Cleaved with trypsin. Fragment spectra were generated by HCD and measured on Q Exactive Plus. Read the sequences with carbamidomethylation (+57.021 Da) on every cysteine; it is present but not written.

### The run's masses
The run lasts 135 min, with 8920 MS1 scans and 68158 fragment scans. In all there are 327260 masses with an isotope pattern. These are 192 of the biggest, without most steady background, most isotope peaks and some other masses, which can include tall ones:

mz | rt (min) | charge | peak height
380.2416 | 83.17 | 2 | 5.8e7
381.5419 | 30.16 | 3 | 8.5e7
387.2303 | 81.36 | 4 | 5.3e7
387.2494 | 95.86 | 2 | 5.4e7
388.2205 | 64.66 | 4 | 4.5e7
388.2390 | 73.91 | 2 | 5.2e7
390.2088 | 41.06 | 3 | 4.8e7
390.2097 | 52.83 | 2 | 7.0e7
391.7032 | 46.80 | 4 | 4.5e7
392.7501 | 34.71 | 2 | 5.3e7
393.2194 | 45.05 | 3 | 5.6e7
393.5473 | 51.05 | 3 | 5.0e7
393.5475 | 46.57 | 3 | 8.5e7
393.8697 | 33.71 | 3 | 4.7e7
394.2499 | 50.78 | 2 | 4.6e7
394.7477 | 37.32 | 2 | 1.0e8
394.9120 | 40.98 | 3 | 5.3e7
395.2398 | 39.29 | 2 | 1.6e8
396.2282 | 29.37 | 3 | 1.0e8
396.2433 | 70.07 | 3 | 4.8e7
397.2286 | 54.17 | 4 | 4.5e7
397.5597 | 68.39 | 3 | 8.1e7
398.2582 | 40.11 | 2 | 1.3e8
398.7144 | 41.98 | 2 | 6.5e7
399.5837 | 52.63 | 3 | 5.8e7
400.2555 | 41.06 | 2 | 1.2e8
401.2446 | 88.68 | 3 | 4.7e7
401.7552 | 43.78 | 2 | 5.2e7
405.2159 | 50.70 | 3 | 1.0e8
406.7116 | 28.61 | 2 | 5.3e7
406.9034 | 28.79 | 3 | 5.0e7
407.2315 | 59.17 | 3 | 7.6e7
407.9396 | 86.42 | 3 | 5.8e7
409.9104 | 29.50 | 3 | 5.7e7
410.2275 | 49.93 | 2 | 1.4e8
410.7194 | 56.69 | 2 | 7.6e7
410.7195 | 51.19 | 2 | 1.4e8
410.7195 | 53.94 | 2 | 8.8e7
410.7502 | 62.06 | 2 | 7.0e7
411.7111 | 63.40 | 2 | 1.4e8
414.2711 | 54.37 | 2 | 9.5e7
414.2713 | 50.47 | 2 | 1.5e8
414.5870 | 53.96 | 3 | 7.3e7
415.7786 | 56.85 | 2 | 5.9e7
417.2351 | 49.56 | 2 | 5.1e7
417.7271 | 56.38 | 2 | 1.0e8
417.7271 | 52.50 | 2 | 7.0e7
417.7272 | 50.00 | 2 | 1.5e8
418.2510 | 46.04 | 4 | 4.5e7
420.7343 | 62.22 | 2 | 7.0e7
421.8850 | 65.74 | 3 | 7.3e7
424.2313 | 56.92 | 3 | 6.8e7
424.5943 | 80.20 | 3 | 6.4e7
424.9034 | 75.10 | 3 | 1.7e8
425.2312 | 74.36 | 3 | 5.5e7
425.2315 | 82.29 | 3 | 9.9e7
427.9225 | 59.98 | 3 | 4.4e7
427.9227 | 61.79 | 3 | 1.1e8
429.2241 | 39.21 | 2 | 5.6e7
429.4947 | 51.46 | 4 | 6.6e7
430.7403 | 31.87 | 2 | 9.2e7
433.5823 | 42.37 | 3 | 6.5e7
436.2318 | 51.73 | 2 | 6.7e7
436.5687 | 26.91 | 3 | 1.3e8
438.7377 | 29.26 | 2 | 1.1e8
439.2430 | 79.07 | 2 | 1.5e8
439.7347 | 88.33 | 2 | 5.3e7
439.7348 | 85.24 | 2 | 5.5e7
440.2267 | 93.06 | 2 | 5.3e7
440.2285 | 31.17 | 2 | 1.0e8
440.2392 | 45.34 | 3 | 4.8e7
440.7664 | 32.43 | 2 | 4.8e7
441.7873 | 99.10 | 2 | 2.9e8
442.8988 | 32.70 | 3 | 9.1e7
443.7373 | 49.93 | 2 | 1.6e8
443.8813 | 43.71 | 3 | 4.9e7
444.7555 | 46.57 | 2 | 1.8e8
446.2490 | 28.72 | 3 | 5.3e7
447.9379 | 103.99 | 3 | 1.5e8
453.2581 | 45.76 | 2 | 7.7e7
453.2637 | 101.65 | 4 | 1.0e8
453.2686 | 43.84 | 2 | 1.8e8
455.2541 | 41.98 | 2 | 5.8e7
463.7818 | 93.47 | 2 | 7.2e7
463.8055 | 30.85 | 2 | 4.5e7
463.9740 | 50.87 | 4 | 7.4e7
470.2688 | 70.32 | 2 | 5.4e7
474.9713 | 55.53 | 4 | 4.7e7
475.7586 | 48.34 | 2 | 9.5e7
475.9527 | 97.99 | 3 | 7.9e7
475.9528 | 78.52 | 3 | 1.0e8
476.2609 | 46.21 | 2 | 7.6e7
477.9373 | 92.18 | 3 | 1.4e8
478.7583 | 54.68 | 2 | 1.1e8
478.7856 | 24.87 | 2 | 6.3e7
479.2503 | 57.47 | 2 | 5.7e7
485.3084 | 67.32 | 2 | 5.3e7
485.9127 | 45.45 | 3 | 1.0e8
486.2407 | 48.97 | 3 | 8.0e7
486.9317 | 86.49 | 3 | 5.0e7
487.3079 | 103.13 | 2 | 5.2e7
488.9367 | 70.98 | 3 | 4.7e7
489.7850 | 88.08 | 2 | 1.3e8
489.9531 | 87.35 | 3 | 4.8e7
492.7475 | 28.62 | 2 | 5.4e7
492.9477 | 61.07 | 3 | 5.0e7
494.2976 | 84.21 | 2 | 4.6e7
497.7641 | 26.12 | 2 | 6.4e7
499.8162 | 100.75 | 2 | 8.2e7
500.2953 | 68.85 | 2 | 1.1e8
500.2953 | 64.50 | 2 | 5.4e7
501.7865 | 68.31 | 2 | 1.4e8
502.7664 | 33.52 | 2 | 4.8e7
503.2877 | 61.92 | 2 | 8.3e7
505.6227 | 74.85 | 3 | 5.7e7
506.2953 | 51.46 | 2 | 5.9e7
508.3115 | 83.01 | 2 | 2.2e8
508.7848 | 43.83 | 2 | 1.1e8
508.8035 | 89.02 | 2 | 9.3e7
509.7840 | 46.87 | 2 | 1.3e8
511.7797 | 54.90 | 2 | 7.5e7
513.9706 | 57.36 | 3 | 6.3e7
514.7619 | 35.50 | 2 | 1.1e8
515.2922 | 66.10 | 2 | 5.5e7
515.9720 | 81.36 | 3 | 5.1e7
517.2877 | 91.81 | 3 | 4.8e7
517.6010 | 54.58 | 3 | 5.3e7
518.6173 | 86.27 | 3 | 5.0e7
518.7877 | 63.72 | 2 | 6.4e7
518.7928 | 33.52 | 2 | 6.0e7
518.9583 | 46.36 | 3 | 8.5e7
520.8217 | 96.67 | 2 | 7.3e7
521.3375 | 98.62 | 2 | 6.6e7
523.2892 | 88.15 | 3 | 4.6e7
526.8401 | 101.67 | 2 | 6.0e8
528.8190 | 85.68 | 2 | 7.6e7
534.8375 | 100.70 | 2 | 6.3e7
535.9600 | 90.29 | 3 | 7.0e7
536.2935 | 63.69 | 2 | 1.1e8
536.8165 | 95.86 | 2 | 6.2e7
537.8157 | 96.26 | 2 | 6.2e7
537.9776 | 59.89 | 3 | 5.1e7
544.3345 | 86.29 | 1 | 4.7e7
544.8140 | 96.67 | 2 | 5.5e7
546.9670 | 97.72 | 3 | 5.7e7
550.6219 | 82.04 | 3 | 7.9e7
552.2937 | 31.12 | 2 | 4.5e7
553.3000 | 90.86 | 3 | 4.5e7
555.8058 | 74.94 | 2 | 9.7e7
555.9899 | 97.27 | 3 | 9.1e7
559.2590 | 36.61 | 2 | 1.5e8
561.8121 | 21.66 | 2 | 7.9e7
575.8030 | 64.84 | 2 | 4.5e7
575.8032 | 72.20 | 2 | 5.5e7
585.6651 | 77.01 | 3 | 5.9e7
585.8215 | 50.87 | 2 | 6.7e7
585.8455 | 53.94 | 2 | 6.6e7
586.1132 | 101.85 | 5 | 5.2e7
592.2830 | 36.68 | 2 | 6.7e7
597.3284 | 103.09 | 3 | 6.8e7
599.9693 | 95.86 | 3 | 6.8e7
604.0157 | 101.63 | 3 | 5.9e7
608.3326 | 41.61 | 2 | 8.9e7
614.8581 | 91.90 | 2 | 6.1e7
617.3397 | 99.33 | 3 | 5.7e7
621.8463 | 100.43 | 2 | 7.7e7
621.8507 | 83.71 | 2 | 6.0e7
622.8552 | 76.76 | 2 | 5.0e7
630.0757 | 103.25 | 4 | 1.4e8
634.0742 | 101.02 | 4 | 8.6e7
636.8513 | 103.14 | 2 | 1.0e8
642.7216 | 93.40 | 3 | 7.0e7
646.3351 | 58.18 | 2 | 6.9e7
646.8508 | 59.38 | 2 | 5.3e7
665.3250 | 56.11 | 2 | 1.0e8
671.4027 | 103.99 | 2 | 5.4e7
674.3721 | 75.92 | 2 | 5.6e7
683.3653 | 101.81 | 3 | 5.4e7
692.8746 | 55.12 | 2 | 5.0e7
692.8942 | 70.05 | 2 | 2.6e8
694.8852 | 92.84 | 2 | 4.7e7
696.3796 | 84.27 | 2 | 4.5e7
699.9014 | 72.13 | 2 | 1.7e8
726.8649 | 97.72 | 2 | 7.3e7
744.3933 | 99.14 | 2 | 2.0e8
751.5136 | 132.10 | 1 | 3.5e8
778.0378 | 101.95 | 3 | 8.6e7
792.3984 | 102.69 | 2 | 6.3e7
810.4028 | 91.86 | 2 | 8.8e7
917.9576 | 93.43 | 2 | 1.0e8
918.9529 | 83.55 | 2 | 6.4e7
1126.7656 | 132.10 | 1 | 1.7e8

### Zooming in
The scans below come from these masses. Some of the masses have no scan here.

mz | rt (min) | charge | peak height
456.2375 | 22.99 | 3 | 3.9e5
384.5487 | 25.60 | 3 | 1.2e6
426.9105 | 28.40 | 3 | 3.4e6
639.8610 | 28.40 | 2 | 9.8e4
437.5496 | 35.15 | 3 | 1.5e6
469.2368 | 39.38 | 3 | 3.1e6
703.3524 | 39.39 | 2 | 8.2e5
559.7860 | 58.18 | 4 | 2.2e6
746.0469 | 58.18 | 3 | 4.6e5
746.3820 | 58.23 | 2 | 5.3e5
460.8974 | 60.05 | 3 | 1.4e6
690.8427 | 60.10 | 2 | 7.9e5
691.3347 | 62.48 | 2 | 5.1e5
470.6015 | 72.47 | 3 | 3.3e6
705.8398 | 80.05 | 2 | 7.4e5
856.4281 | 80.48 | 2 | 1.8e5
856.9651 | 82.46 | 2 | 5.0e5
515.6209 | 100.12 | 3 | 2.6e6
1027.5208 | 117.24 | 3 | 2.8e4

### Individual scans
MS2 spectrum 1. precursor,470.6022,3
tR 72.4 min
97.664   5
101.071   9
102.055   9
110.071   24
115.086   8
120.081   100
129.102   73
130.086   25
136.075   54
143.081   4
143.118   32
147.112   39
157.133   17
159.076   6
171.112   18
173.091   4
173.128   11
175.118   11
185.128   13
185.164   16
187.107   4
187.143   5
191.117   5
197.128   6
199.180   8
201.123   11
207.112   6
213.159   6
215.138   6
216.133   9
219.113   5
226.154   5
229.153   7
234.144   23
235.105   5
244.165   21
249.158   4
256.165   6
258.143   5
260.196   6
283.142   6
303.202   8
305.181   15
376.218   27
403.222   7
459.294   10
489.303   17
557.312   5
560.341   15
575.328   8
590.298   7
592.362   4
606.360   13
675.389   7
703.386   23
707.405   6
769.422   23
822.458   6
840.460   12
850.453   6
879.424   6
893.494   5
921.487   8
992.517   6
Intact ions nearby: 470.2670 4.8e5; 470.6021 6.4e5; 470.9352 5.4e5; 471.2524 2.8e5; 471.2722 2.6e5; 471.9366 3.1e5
Putative IDs:
1. IARFSQFAIAASK 0.99
Labelled peaks: 120.081 = imm. F, 129.102 = y1-H2O, 147.112 = y1, 376.218 = y4, 130.086 = y1-NH3, 234.144 = y2, 703.386 = b6, 489.303 = y5, 157.133 = a2, 560.341 = y6, 305.181 = y3, 185.128 = b2, 101.071 = imm. Q, 216.133 = y2-H2O, 921.487 = b8, 115.086 = int. AA-CO, 575.328 = b5, 675.389 = a6, 822.458 = a7, 256.165 = int. AIA, 850.453 = b7, 707.405 = y7, 159.076 = int. AS, 207.112 = int. FS-CO, 191.117 = int. FA-CO, 557.312 = b5-H2O, 893.494 = a8, 235.105 = int. FS, 219.113 = int. FA, 143.081 = int. AA

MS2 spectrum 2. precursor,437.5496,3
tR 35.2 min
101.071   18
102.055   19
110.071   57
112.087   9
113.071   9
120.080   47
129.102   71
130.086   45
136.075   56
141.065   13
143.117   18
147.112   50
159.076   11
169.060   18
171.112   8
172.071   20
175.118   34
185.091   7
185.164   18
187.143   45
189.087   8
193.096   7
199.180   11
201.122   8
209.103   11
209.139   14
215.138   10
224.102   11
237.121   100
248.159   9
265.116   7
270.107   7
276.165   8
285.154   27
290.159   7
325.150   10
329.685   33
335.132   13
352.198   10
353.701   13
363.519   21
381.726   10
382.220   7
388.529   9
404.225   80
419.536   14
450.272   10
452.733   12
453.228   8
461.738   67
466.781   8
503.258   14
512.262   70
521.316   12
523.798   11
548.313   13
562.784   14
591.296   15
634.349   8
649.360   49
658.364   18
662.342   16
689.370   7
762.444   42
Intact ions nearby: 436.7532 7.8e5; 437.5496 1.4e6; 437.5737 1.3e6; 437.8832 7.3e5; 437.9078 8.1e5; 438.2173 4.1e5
Putative IDs:
1. EGTTN(+0.98)TFRVER 0.99
Labelled peaks: 404.225 = y6^2, 512.262 = y8^2, 461.738 = y7^2, 120.080 = imm. F, 175.118 = y1, 102.055 = a1, 169.060 = b2-H2O, 591.296 = y10^2, 562.784 = y9^2, 503.258 = y8-H2O^2, 353.701 = y5^2, 452.733 = y7-H2O^2, 159.076 = a2, 112.087 = imm. R-NH3, 453.228 = y7-NH3^2, 689.370 = y5-NH3, 270.107 = b3-H2O

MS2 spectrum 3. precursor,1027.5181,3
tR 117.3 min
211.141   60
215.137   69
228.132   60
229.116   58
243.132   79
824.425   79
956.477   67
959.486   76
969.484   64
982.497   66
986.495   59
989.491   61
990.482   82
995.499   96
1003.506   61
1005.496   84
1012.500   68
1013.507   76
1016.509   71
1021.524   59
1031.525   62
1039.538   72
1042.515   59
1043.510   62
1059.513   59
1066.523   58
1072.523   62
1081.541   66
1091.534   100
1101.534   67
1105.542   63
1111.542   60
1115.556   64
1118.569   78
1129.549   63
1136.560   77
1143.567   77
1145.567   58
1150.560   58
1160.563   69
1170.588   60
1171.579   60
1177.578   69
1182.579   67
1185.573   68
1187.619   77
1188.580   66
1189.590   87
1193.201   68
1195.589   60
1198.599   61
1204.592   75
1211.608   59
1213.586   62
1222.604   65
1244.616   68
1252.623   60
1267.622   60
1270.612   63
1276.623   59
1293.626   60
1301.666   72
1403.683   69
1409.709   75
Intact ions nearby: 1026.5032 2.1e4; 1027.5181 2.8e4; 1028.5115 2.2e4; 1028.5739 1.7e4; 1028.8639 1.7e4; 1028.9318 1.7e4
Putative IDs:
1. GGLITWETQQTDYPRTRPDLPNHEPR selected as M+3 0.35
Labelled peaks: 959.486 = y8-H2O, 1204.592 = b21-H2O^2, 1403.683 = b24^2, 1101.534 = y18-H2O^2, 982.497 = y16^2, 969.484 = b9-NH3, 1270.612 = b22^2, 1213.586 = b21^2, 228.132 = b3, 1042.515 = b18-NH3^2, 986.495 = b9

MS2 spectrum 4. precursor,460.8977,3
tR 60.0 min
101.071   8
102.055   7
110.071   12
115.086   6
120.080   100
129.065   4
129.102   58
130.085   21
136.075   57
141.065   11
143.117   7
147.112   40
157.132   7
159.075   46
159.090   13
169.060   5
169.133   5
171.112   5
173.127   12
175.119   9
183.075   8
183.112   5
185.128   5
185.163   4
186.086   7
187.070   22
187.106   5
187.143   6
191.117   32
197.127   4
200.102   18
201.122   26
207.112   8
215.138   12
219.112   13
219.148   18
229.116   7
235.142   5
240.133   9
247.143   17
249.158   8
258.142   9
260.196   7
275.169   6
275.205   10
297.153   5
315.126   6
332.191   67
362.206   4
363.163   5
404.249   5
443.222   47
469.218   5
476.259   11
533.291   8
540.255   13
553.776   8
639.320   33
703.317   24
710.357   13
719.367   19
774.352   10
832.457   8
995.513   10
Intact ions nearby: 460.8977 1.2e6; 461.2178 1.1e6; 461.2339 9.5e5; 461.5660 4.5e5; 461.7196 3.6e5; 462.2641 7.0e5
Putative IDs:
1. DAAQYLWEEKK 0.99
Labelled peaks: 129.102 = y1-H2O, 136.075 = imm. Y, 159.075 = a2, 147.112 = y1, 187.070 = b2, 130.085 = y1-NH3, 719.367 = y5, 159.090 = imm. W, 995.513 = y7, 275.205 = y2, 258.142 = y4-H2O^2, 101.071 = imm. Q, 832.457 = y6, 533.291 = y4, 553.776 = y8-NH3^2, 102.055 = imm. E, 169.060 = b2-H2O, 363.163 = int. AQY, 404.249 = y3

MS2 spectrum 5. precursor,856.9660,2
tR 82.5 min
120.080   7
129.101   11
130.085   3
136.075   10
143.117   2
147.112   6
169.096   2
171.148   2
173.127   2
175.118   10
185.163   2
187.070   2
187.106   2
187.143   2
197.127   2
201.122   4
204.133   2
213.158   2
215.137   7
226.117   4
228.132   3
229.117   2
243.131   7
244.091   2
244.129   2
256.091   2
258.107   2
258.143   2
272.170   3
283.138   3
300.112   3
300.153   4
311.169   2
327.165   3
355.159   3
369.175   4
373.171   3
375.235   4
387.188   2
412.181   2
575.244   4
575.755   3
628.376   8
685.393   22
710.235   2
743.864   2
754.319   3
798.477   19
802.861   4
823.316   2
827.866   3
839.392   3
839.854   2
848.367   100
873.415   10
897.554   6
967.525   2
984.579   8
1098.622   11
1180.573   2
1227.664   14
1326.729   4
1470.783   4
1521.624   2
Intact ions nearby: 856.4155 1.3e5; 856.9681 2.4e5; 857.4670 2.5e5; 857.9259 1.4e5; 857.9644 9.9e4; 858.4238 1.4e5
Putative IDs:
1. IEGSVENSVLGPGVTVR 0.99
Labelled peaks: 685.393 = y7, 798.477 = y8, 1227.664 = y12, 1098.622 = y11, 175.118 = y1, 628.376 = y6, 984.579 = y10, 243.131 = b2, 215.137 = a2, 897.554 = y9, 375.235 = y3, 1470.783 = y15, 300.153 = b3, 1326.729 = y13, 226.117 = int. GSV-H2O, 369.175 = b4-H2O, 373.171 = int. EGSV, 244.129 = int. GSV, 387.188 = b4, 258.143 = int. GVT, 311.169 = int. GPGV

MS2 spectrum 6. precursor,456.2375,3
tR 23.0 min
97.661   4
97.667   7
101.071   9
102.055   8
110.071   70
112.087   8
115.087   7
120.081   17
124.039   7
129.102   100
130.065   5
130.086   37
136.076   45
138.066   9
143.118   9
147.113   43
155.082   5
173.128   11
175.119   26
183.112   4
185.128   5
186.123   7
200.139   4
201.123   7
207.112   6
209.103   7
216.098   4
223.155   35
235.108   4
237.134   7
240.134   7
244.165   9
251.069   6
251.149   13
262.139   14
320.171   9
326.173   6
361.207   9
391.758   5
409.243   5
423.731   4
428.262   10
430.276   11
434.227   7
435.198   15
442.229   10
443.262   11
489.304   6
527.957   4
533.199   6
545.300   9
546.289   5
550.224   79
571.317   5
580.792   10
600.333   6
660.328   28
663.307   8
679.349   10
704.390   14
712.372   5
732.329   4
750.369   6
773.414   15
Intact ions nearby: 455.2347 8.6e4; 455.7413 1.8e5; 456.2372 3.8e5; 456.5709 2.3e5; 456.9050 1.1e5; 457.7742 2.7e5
Putative IDs:
1. RYN(+0.98)DISQKVDK 0.99
Labelled peaks: 129.102 = y1-H2O, 550.224 = b4, 136.076 = imm. Y, 147.113 = y1, 130.086 = y1-NH3, 435.198 = b3, 704.390 = y6, 262.139 = y2, 443.262 = int. SQKV, 361.207 = y3, 320.171 = b2, 101.071 = imm. Q, 112.087 = imm. R-NH3, 663.307 = b5, 600.333 = y5-NH3, 533.199 = b4-NH3, 489.304 = y4, 409.243 = y7^2, 732.329 = b6-H2O

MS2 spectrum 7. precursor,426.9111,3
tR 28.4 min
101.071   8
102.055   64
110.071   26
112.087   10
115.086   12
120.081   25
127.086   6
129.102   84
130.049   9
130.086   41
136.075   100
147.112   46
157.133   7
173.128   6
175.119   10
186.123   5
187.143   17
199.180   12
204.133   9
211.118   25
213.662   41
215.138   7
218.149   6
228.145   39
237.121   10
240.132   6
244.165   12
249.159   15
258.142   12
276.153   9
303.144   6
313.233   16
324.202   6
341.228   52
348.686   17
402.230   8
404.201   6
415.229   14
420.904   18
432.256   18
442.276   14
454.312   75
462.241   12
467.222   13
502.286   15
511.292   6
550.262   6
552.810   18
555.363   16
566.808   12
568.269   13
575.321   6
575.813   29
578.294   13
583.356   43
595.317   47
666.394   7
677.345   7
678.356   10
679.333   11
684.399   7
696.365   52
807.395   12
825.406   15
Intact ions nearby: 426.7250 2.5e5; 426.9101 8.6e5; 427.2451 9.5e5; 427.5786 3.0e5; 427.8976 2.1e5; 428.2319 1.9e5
Putative IDs:
1. ARLLETYREK 0.99
Labelled peaks: 136.075 = imm. Y, 129.102 = y1-H2O, 454.312 = b4, 102.055 = imm. E, 341.228 = b3, 696.365 = y5, 595.317 = y4, 147.112 = y1, 583.356 = b5, 130.086 = y1-NH3, 228.145 = b2, 211.118 = b2-NH3, 420.904 = precursor-H2O^3, 432.256 = y3, 348.686 = y5^2, 313.233 = a3, 555.363 = a5, 502.286 = b8^2, 825.406 = y6, 415.229 = y3-NH3, 578.294 = y4-NH3, 258.142 = y2-H2O, 807.395 = y6-H2O, 566.808 = b9^2, 679.333 = y5-NH3, 678.356 = y5-H2O, 112.087 = imm. R-NH3, 276.153 = y2, 666.394 = b6-H2O, 684.399 = b6, 324.202 = b3-NH3, 404.201 = y6-H2O^2, 550.262 = int. ETYR

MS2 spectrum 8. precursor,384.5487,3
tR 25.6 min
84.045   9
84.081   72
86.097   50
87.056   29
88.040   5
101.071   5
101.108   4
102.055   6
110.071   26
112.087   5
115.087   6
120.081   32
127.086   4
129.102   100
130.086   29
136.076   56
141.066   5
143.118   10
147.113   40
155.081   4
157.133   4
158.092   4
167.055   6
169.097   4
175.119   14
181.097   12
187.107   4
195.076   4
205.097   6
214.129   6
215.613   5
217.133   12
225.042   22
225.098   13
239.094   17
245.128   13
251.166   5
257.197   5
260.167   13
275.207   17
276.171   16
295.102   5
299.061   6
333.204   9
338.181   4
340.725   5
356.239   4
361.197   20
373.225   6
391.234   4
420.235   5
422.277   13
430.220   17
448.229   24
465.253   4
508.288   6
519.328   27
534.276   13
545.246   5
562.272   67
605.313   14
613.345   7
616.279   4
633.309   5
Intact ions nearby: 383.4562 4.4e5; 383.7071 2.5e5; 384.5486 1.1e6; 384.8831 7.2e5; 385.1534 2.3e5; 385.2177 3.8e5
Putative IDs:
1. RGFSNAPFKK 0.99
Labelled peaks: 129.102 = y1-H2O, 84.081 = imm. K-NH3, 562.272 = b5, 147.113 = y1, 120.081 = imm. F, 130.086 = y1-NH3, 87.056 = imm. N, 519.328 = y4, 448.229 = b4, 361.197 = b3, 430.220 = b4-H2O, 275.207 = y2, 605.313 = a6, 422.277 = y3, 534.276 = a5, 260.167 = y4^2, 333.204 = a3, 373.225 = int. PFK, 214.129 = b2, 633.309 = b6, 112.087 = imm. R-NH3, 420.235 = a4, 257.197 = y2-H2O, 545.246 = b5-NH3, 215.613 = b4-H2O^2, 101.108 = imm. K, 616.279 = b6-NH3

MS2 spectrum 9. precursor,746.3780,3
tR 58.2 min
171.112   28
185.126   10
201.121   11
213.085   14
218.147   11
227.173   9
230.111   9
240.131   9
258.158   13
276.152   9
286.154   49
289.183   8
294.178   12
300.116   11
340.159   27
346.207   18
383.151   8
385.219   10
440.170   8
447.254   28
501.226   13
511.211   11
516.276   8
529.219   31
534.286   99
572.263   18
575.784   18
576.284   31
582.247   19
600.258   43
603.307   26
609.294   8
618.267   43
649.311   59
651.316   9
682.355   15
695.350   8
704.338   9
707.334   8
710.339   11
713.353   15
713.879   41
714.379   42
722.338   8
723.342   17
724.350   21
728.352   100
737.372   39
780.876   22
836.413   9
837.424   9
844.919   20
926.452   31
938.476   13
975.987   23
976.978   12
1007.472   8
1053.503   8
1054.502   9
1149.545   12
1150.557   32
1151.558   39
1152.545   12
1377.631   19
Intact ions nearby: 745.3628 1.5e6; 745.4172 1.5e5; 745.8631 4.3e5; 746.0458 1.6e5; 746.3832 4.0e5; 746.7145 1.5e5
Putative IDs:
1. VWVYKGDTLGRGEAPETTEK selected as M+1 0.85
Labelled peaks: 286.154 = b2, 926.452 = y17^2, 975.987 = y18^2, 780.876 = y15^2, 844.919 = y16^2, 258.158 = a2, 385.219 = b3, 276.152 = y2, 704.338 = y6, 836.413 = y16-NH3^2

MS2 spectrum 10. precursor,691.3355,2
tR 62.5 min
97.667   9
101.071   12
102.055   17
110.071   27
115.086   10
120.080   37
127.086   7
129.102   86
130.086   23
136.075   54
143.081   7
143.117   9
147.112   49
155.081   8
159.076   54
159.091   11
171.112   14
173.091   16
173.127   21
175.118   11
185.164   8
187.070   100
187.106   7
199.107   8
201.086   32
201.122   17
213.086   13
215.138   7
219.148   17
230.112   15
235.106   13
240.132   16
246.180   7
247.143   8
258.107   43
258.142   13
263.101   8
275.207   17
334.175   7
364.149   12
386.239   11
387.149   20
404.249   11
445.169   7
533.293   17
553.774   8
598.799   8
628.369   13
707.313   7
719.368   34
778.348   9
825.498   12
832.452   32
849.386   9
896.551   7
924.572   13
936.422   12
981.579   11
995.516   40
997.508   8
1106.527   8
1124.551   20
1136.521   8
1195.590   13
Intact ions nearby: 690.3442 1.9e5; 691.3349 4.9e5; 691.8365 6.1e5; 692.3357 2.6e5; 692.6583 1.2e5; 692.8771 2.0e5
Relative to scan 4, the neutral mass is about 0.99 Da heavier. Recurring here: that scan's b2, y1, y2, y3, y4, y5, y6 and y7.
Putative IDs:
1. DAAQ(+0.98)YLWEEKK 0.99
Labelled peaks: 187.070 = b2, 129.102 = y1-H2O, 159.076 = a2, 136.075 = imm. Y, 147.112 = y1, 258.107 = b3, 995.516 = y7, 719.368 = y5, 832.452 = y6, 201.086 = int. AQ(+0.98), 130.086 = y1-NH3, 387.149 = b4, 1124.551 = y8, 275.207 = y2, 102.055 = imm. E, 533.293 = y4, 240.132 = int. EK-H2O, 173.091 = int. AQ(+0.98)-CO, 230.112 = a3, 258.142 = int. EK, 1195.590 = y9, 364.149 = int. AQ(+0.98)Y, 386.239 = y3-H2O, 159.091 = imm. W, 404.249 = y3, 115.086 = int. AA-CO, 553.774 = y8-H2O^2, 445.169 = int. WEE, 143.081 = int. AA

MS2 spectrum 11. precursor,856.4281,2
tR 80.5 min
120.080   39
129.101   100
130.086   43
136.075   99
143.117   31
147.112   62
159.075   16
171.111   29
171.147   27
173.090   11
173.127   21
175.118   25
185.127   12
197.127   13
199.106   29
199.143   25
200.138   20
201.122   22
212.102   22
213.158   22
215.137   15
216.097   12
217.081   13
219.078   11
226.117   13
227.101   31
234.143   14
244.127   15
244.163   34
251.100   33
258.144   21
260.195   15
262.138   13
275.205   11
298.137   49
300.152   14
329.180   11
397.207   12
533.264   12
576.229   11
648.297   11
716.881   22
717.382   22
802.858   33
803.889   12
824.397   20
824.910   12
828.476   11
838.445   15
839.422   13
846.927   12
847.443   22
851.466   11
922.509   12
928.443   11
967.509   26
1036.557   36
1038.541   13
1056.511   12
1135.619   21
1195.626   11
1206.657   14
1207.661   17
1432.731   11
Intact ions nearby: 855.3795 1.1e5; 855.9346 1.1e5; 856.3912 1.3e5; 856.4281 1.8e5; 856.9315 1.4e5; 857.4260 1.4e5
Putative IDs:
1. DYPEAVNAQVFMAKK selected as M+1 0.99
Labelled peaks: 129.101 = y1-H2O, 136.075 = imm. Y, 147.112 = y1, 298.137 = int. PEA, 130.086 = y1-NH3, 120.080 = imm. F, 1036.557 = y9, 251.100 = a2, 717.382 = y13^2+i, 716.881 = y13^2, 1135.619 = y10, 1207.661 = y11+i, 300.152 = int. EAV, 1206.657 = y11, 397.207 = int. PEAV, 922.509 = y8, 851.466 = y7, 275.205 = y2, 576.229 = b5

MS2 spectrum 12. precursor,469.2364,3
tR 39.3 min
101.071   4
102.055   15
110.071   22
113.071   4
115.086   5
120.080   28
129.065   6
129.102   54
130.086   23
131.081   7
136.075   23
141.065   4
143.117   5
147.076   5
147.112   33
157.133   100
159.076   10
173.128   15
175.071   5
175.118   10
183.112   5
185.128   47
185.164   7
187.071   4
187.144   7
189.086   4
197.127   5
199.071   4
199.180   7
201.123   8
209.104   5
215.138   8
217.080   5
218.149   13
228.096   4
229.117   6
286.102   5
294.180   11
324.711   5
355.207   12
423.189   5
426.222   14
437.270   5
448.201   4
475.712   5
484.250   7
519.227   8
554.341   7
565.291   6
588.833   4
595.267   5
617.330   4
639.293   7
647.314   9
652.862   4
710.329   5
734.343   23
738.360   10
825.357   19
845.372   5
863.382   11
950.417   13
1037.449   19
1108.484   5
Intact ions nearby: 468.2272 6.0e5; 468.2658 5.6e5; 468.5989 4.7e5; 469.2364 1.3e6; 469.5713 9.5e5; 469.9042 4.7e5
Putative IDs:
1. ALLASSESYEHAK 0.99
Labelled peaks: 157.133 = a2, 129.102 = y1-H2O, 185.128 = b2, 147.112 = y1, 136.075 = imm. Y, 130.086 = y1-NH3, 734.343 = y6, 110.071 = imm. H, 1037.449 = y9, 102.055 = imm. E, 950.417 = y8, 218.149 = y2, 355.207 = y3, 863.382 = y7, 159.076 = int. AS, 647.314 = y5, 519.227 = y9^2, 201.123 = y2-NH3, 484.250 = y4, 131.081 = int. AS-CO, 217.080 = int. SE, 475.712 = y8^2, 1108.484 = y10, 147.076 = int. SS-CO, 175.071 = int. SS, 845.372 = y7-H2O, 209.104 = int. HA, 423.189 = y7-H2O^2, 189.086 = int. SE-CO, 199.071 = int. SE-H2O, 141.065 = int. AS-H2O

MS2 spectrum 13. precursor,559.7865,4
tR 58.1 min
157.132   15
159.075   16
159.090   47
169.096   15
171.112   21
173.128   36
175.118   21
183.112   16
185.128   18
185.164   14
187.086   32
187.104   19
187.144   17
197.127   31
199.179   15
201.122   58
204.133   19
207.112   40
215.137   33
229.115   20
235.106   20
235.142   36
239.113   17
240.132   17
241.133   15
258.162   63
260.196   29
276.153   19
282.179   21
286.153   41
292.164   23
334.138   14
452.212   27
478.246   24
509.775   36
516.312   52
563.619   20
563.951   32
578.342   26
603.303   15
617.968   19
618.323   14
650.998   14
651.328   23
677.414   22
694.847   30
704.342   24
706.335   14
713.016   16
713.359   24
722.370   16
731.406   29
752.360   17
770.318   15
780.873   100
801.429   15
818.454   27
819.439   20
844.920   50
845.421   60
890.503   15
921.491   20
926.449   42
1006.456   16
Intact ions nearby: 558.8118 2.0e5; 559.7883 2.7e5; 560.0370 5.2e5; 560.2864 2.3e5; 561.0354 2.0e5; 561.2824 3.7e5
Putative IDs:
1. VWVYKGDTLGRGEAPETTEK 0.98
Labelled peaks: 780.873 = y15^2, 258.162 = a2, 845.421 = y16^2+i, 844.920 = y16^2, 159.090 = imm. W, 926.449 = y17^2, 286.153 = b2, 563.951 = y16^3+i, 694.847 = y13^2, 478.246 = y4, 704.342 = y6, 651.328 = y18^3+i, 563.619 = y16^3, 617.968 = y17^3, 276.153 = y2, 752.360 = y14^2, 722.370 = b13-H2O^2, 713.016 = y19^3, 650.998 = y18^3

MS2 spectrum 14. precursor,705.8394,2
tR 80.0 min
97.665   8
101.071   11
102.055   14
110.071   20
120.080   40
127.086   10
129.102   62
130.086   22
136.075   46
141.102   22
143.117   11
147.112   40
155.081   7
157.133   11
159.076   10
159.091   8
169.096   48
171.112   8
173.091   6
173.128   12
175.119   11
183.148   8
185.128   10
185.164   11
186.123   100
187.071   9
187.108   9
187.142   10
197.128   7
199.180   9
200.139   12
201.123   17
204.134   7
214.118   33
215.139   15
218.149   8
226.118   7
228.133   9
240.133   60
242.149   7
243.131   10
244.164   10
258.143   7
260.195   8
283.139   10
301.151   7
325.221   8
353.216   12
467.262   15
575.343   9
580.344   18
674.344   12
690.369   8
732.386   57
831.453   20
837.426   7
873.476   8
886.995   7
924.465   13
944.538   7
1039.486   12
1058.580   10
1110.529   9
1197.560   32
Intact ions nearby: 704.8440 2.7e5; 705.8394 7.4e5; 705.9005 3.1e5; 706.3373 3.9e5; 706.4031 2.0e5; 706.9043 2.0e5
Putative IDs:
1. NVSADSFDTDVLK 0.99
Labelled peaks: 186.123 = a2, 129.102 = y1-H2O, 240.133 = int. VSA-H2O, 120.080 = imm. F, 147.112 = y1, 214.118 = b2, 1197.560 = y11, 130.086 = y1-NH3, 924.465 = y8, 1039.486 = y9, 283.139 = b3-H2O, 1110.529 = y10, 575.343 = y5, 260.195 = y2, 690.369 = y6, 301.151 = b3, 837.426 = y7, 258.143 = int. VSA

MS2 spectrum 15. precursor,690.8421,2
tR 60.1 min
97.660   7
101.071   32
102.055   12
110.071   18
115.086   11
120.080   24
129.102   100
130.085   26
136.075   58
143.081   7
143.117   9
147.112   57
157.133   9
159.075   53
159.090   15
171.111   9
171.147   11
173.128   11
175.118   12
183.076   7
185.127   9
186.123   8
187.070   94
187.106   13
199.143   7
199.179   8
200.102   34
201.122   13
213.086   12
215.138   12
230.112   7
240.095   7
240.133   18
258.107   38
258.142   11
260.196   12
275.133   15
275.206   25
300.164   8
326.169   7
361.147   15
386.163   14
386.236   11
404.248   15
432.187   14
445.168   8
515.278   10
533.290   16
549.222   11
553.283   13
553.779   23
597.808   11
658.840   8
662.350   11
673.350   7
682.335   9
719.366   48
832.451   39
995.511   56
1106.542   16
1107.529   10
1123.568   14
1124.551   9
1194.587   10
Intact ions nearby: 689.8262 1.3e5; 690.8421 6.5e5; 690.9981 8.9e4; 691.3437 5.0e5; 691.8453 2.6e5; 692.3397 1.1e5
The same neutral mass as scan 4, in a different charge state and at about the same time. Shared peaks include scan 4's b2, y1, y2, y3, y4, y5, y6 and y7.
Putative IDs:
1. DAAQYLWEEKK 0.99
Labelled peaks: 129.102 = y1-H2O, 187.070 = b2, 136.075 = imm. Y, 147.112 = y1, 995.511 = y7, 159.075 = a2, 719.366 = y5, 832.451 = y6, 258.107 = b3, 200.102 = int. AQ, 101.071 = imm. Q, 130.085 = y1-NH3, 275.206 = y2, 553.779 = y8-NH3^2, 240.133 = int. EK-H2O, 533.290 = y4, 1106.542 = y8-NH3, 404.248 = y3, 159.090 = imm. W, 386.163 = b4, 1123.568 = y8, 553.283 = y8-H2O^2, 102.055 = imm. E, 597.808 = y9^2, 549.222 = b5, 115.086 = int. AA-CO, 258.142 = int. EK, 386.236 = y3-H2O, 515.278 = y4-H2O, 445.168 = int. WEE, 240.095 = b3-H2O, 143.081 = int. AA, 230.112 = a3

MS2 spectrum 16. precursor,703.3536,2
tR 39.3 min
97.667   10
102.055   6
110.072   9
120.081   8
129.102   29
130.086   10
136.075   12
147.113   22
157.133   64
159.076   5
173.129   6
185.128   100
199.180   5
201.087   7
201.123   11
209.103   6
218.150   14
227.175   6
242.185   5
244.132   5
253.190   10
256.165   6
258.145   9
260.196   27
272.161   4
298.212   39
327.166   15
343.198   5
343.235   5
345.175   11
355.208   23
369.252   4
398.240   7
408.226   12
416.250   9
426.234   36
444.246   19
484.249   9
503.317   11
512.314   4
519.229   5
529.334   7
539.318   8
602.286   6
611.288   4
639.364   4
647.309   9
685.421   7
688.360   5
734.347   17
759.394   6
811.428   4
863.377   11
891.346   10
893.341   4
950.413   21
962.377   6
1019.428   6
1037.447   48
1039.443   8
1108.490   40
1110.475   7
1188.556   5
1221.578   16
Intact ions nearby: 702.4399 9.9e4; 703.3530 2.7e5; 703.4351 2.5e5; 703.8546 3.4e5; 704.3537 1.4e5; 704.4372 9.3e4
The same neutral mass as scan 12, at another charge and at about the same time. Recurring here: scan 12's y4, y5, y6, y7, y8, y9, y9^2 and y10.
Putative IDs:
1. ALLASSESYEHAK 0.99
Labelled peaks: 185.128 = b2, 157.133 = a2, 1037.447 = y9, 1108.490 = y10, 298.212 = b3, 129.102 = y1-H2O, 355.208 = y3, 147.113 = y1, 950.413 = y8, 734.347 = y6, 1221.578 = y11, 218.150 = y2, 136.075 = imm. Y, 863.377 = y7, 201.123 = y2-NH3, 130.086 = y1-NH3, 484.249 = y4, 647.309 = y5, 110.072 = imm. H, 227.175 = int. LL, 1019.428 = y9-H2O, 209.103 = int. HA, 602.286 = y11-H2O^2, 759.394 = b8, 102.055 = imm. E, 199.180 = int. LL-CO, 1188.556 = b11, 519.229 = y9^2, 159.076 = int. AS, 611.288 = y11^2, 272.161 = int. LAS, 369.252 = b4

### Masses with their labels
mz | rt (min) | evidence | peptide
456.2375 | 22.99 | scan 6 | RYN(+0.98)DISQKVDK
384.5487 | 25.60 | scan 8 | RGFSNAPFKK
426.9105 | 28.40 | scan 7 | ARLLETYREK
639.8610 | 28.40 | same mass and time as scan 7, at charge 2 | ARLLETYREK
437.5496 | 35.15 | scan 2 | EGTTN(+0.98)TFRVER
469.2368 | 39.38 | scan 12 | ALLASSESYEHAK
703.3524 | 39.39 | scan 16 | ALLASSESYEHAK
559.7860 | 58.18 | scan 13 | VWVYKGDTLGRGEAPETTEK
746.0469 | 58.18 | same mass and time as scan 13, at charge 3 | VWVYKGDTLGRGEAPETTEK
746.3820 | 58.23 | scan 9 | VWVYKGDTLGRGEAPETTEK selected as M+1
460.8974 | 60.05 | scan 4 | DAAQYLWEEKK
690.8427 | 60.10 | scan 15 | DAAQYLWEEKK
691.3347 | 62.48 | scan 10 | DAAQ(+0.98)YLWEEKK
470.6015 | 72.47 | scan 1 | IARFSQFAIAASK
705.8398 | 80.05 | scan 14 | NVSADSFDTDVLK
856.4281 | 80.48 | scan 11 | DYPEAVNAQVFMAKK selected as M+1
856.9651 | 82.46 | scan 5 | IEGSVENSVLGPGVTVR
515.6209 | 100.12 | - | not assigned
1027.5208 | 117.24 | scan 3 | GGLITWETQQTDYPRTRPDLPNHEPR selected as M+3 (only a guess)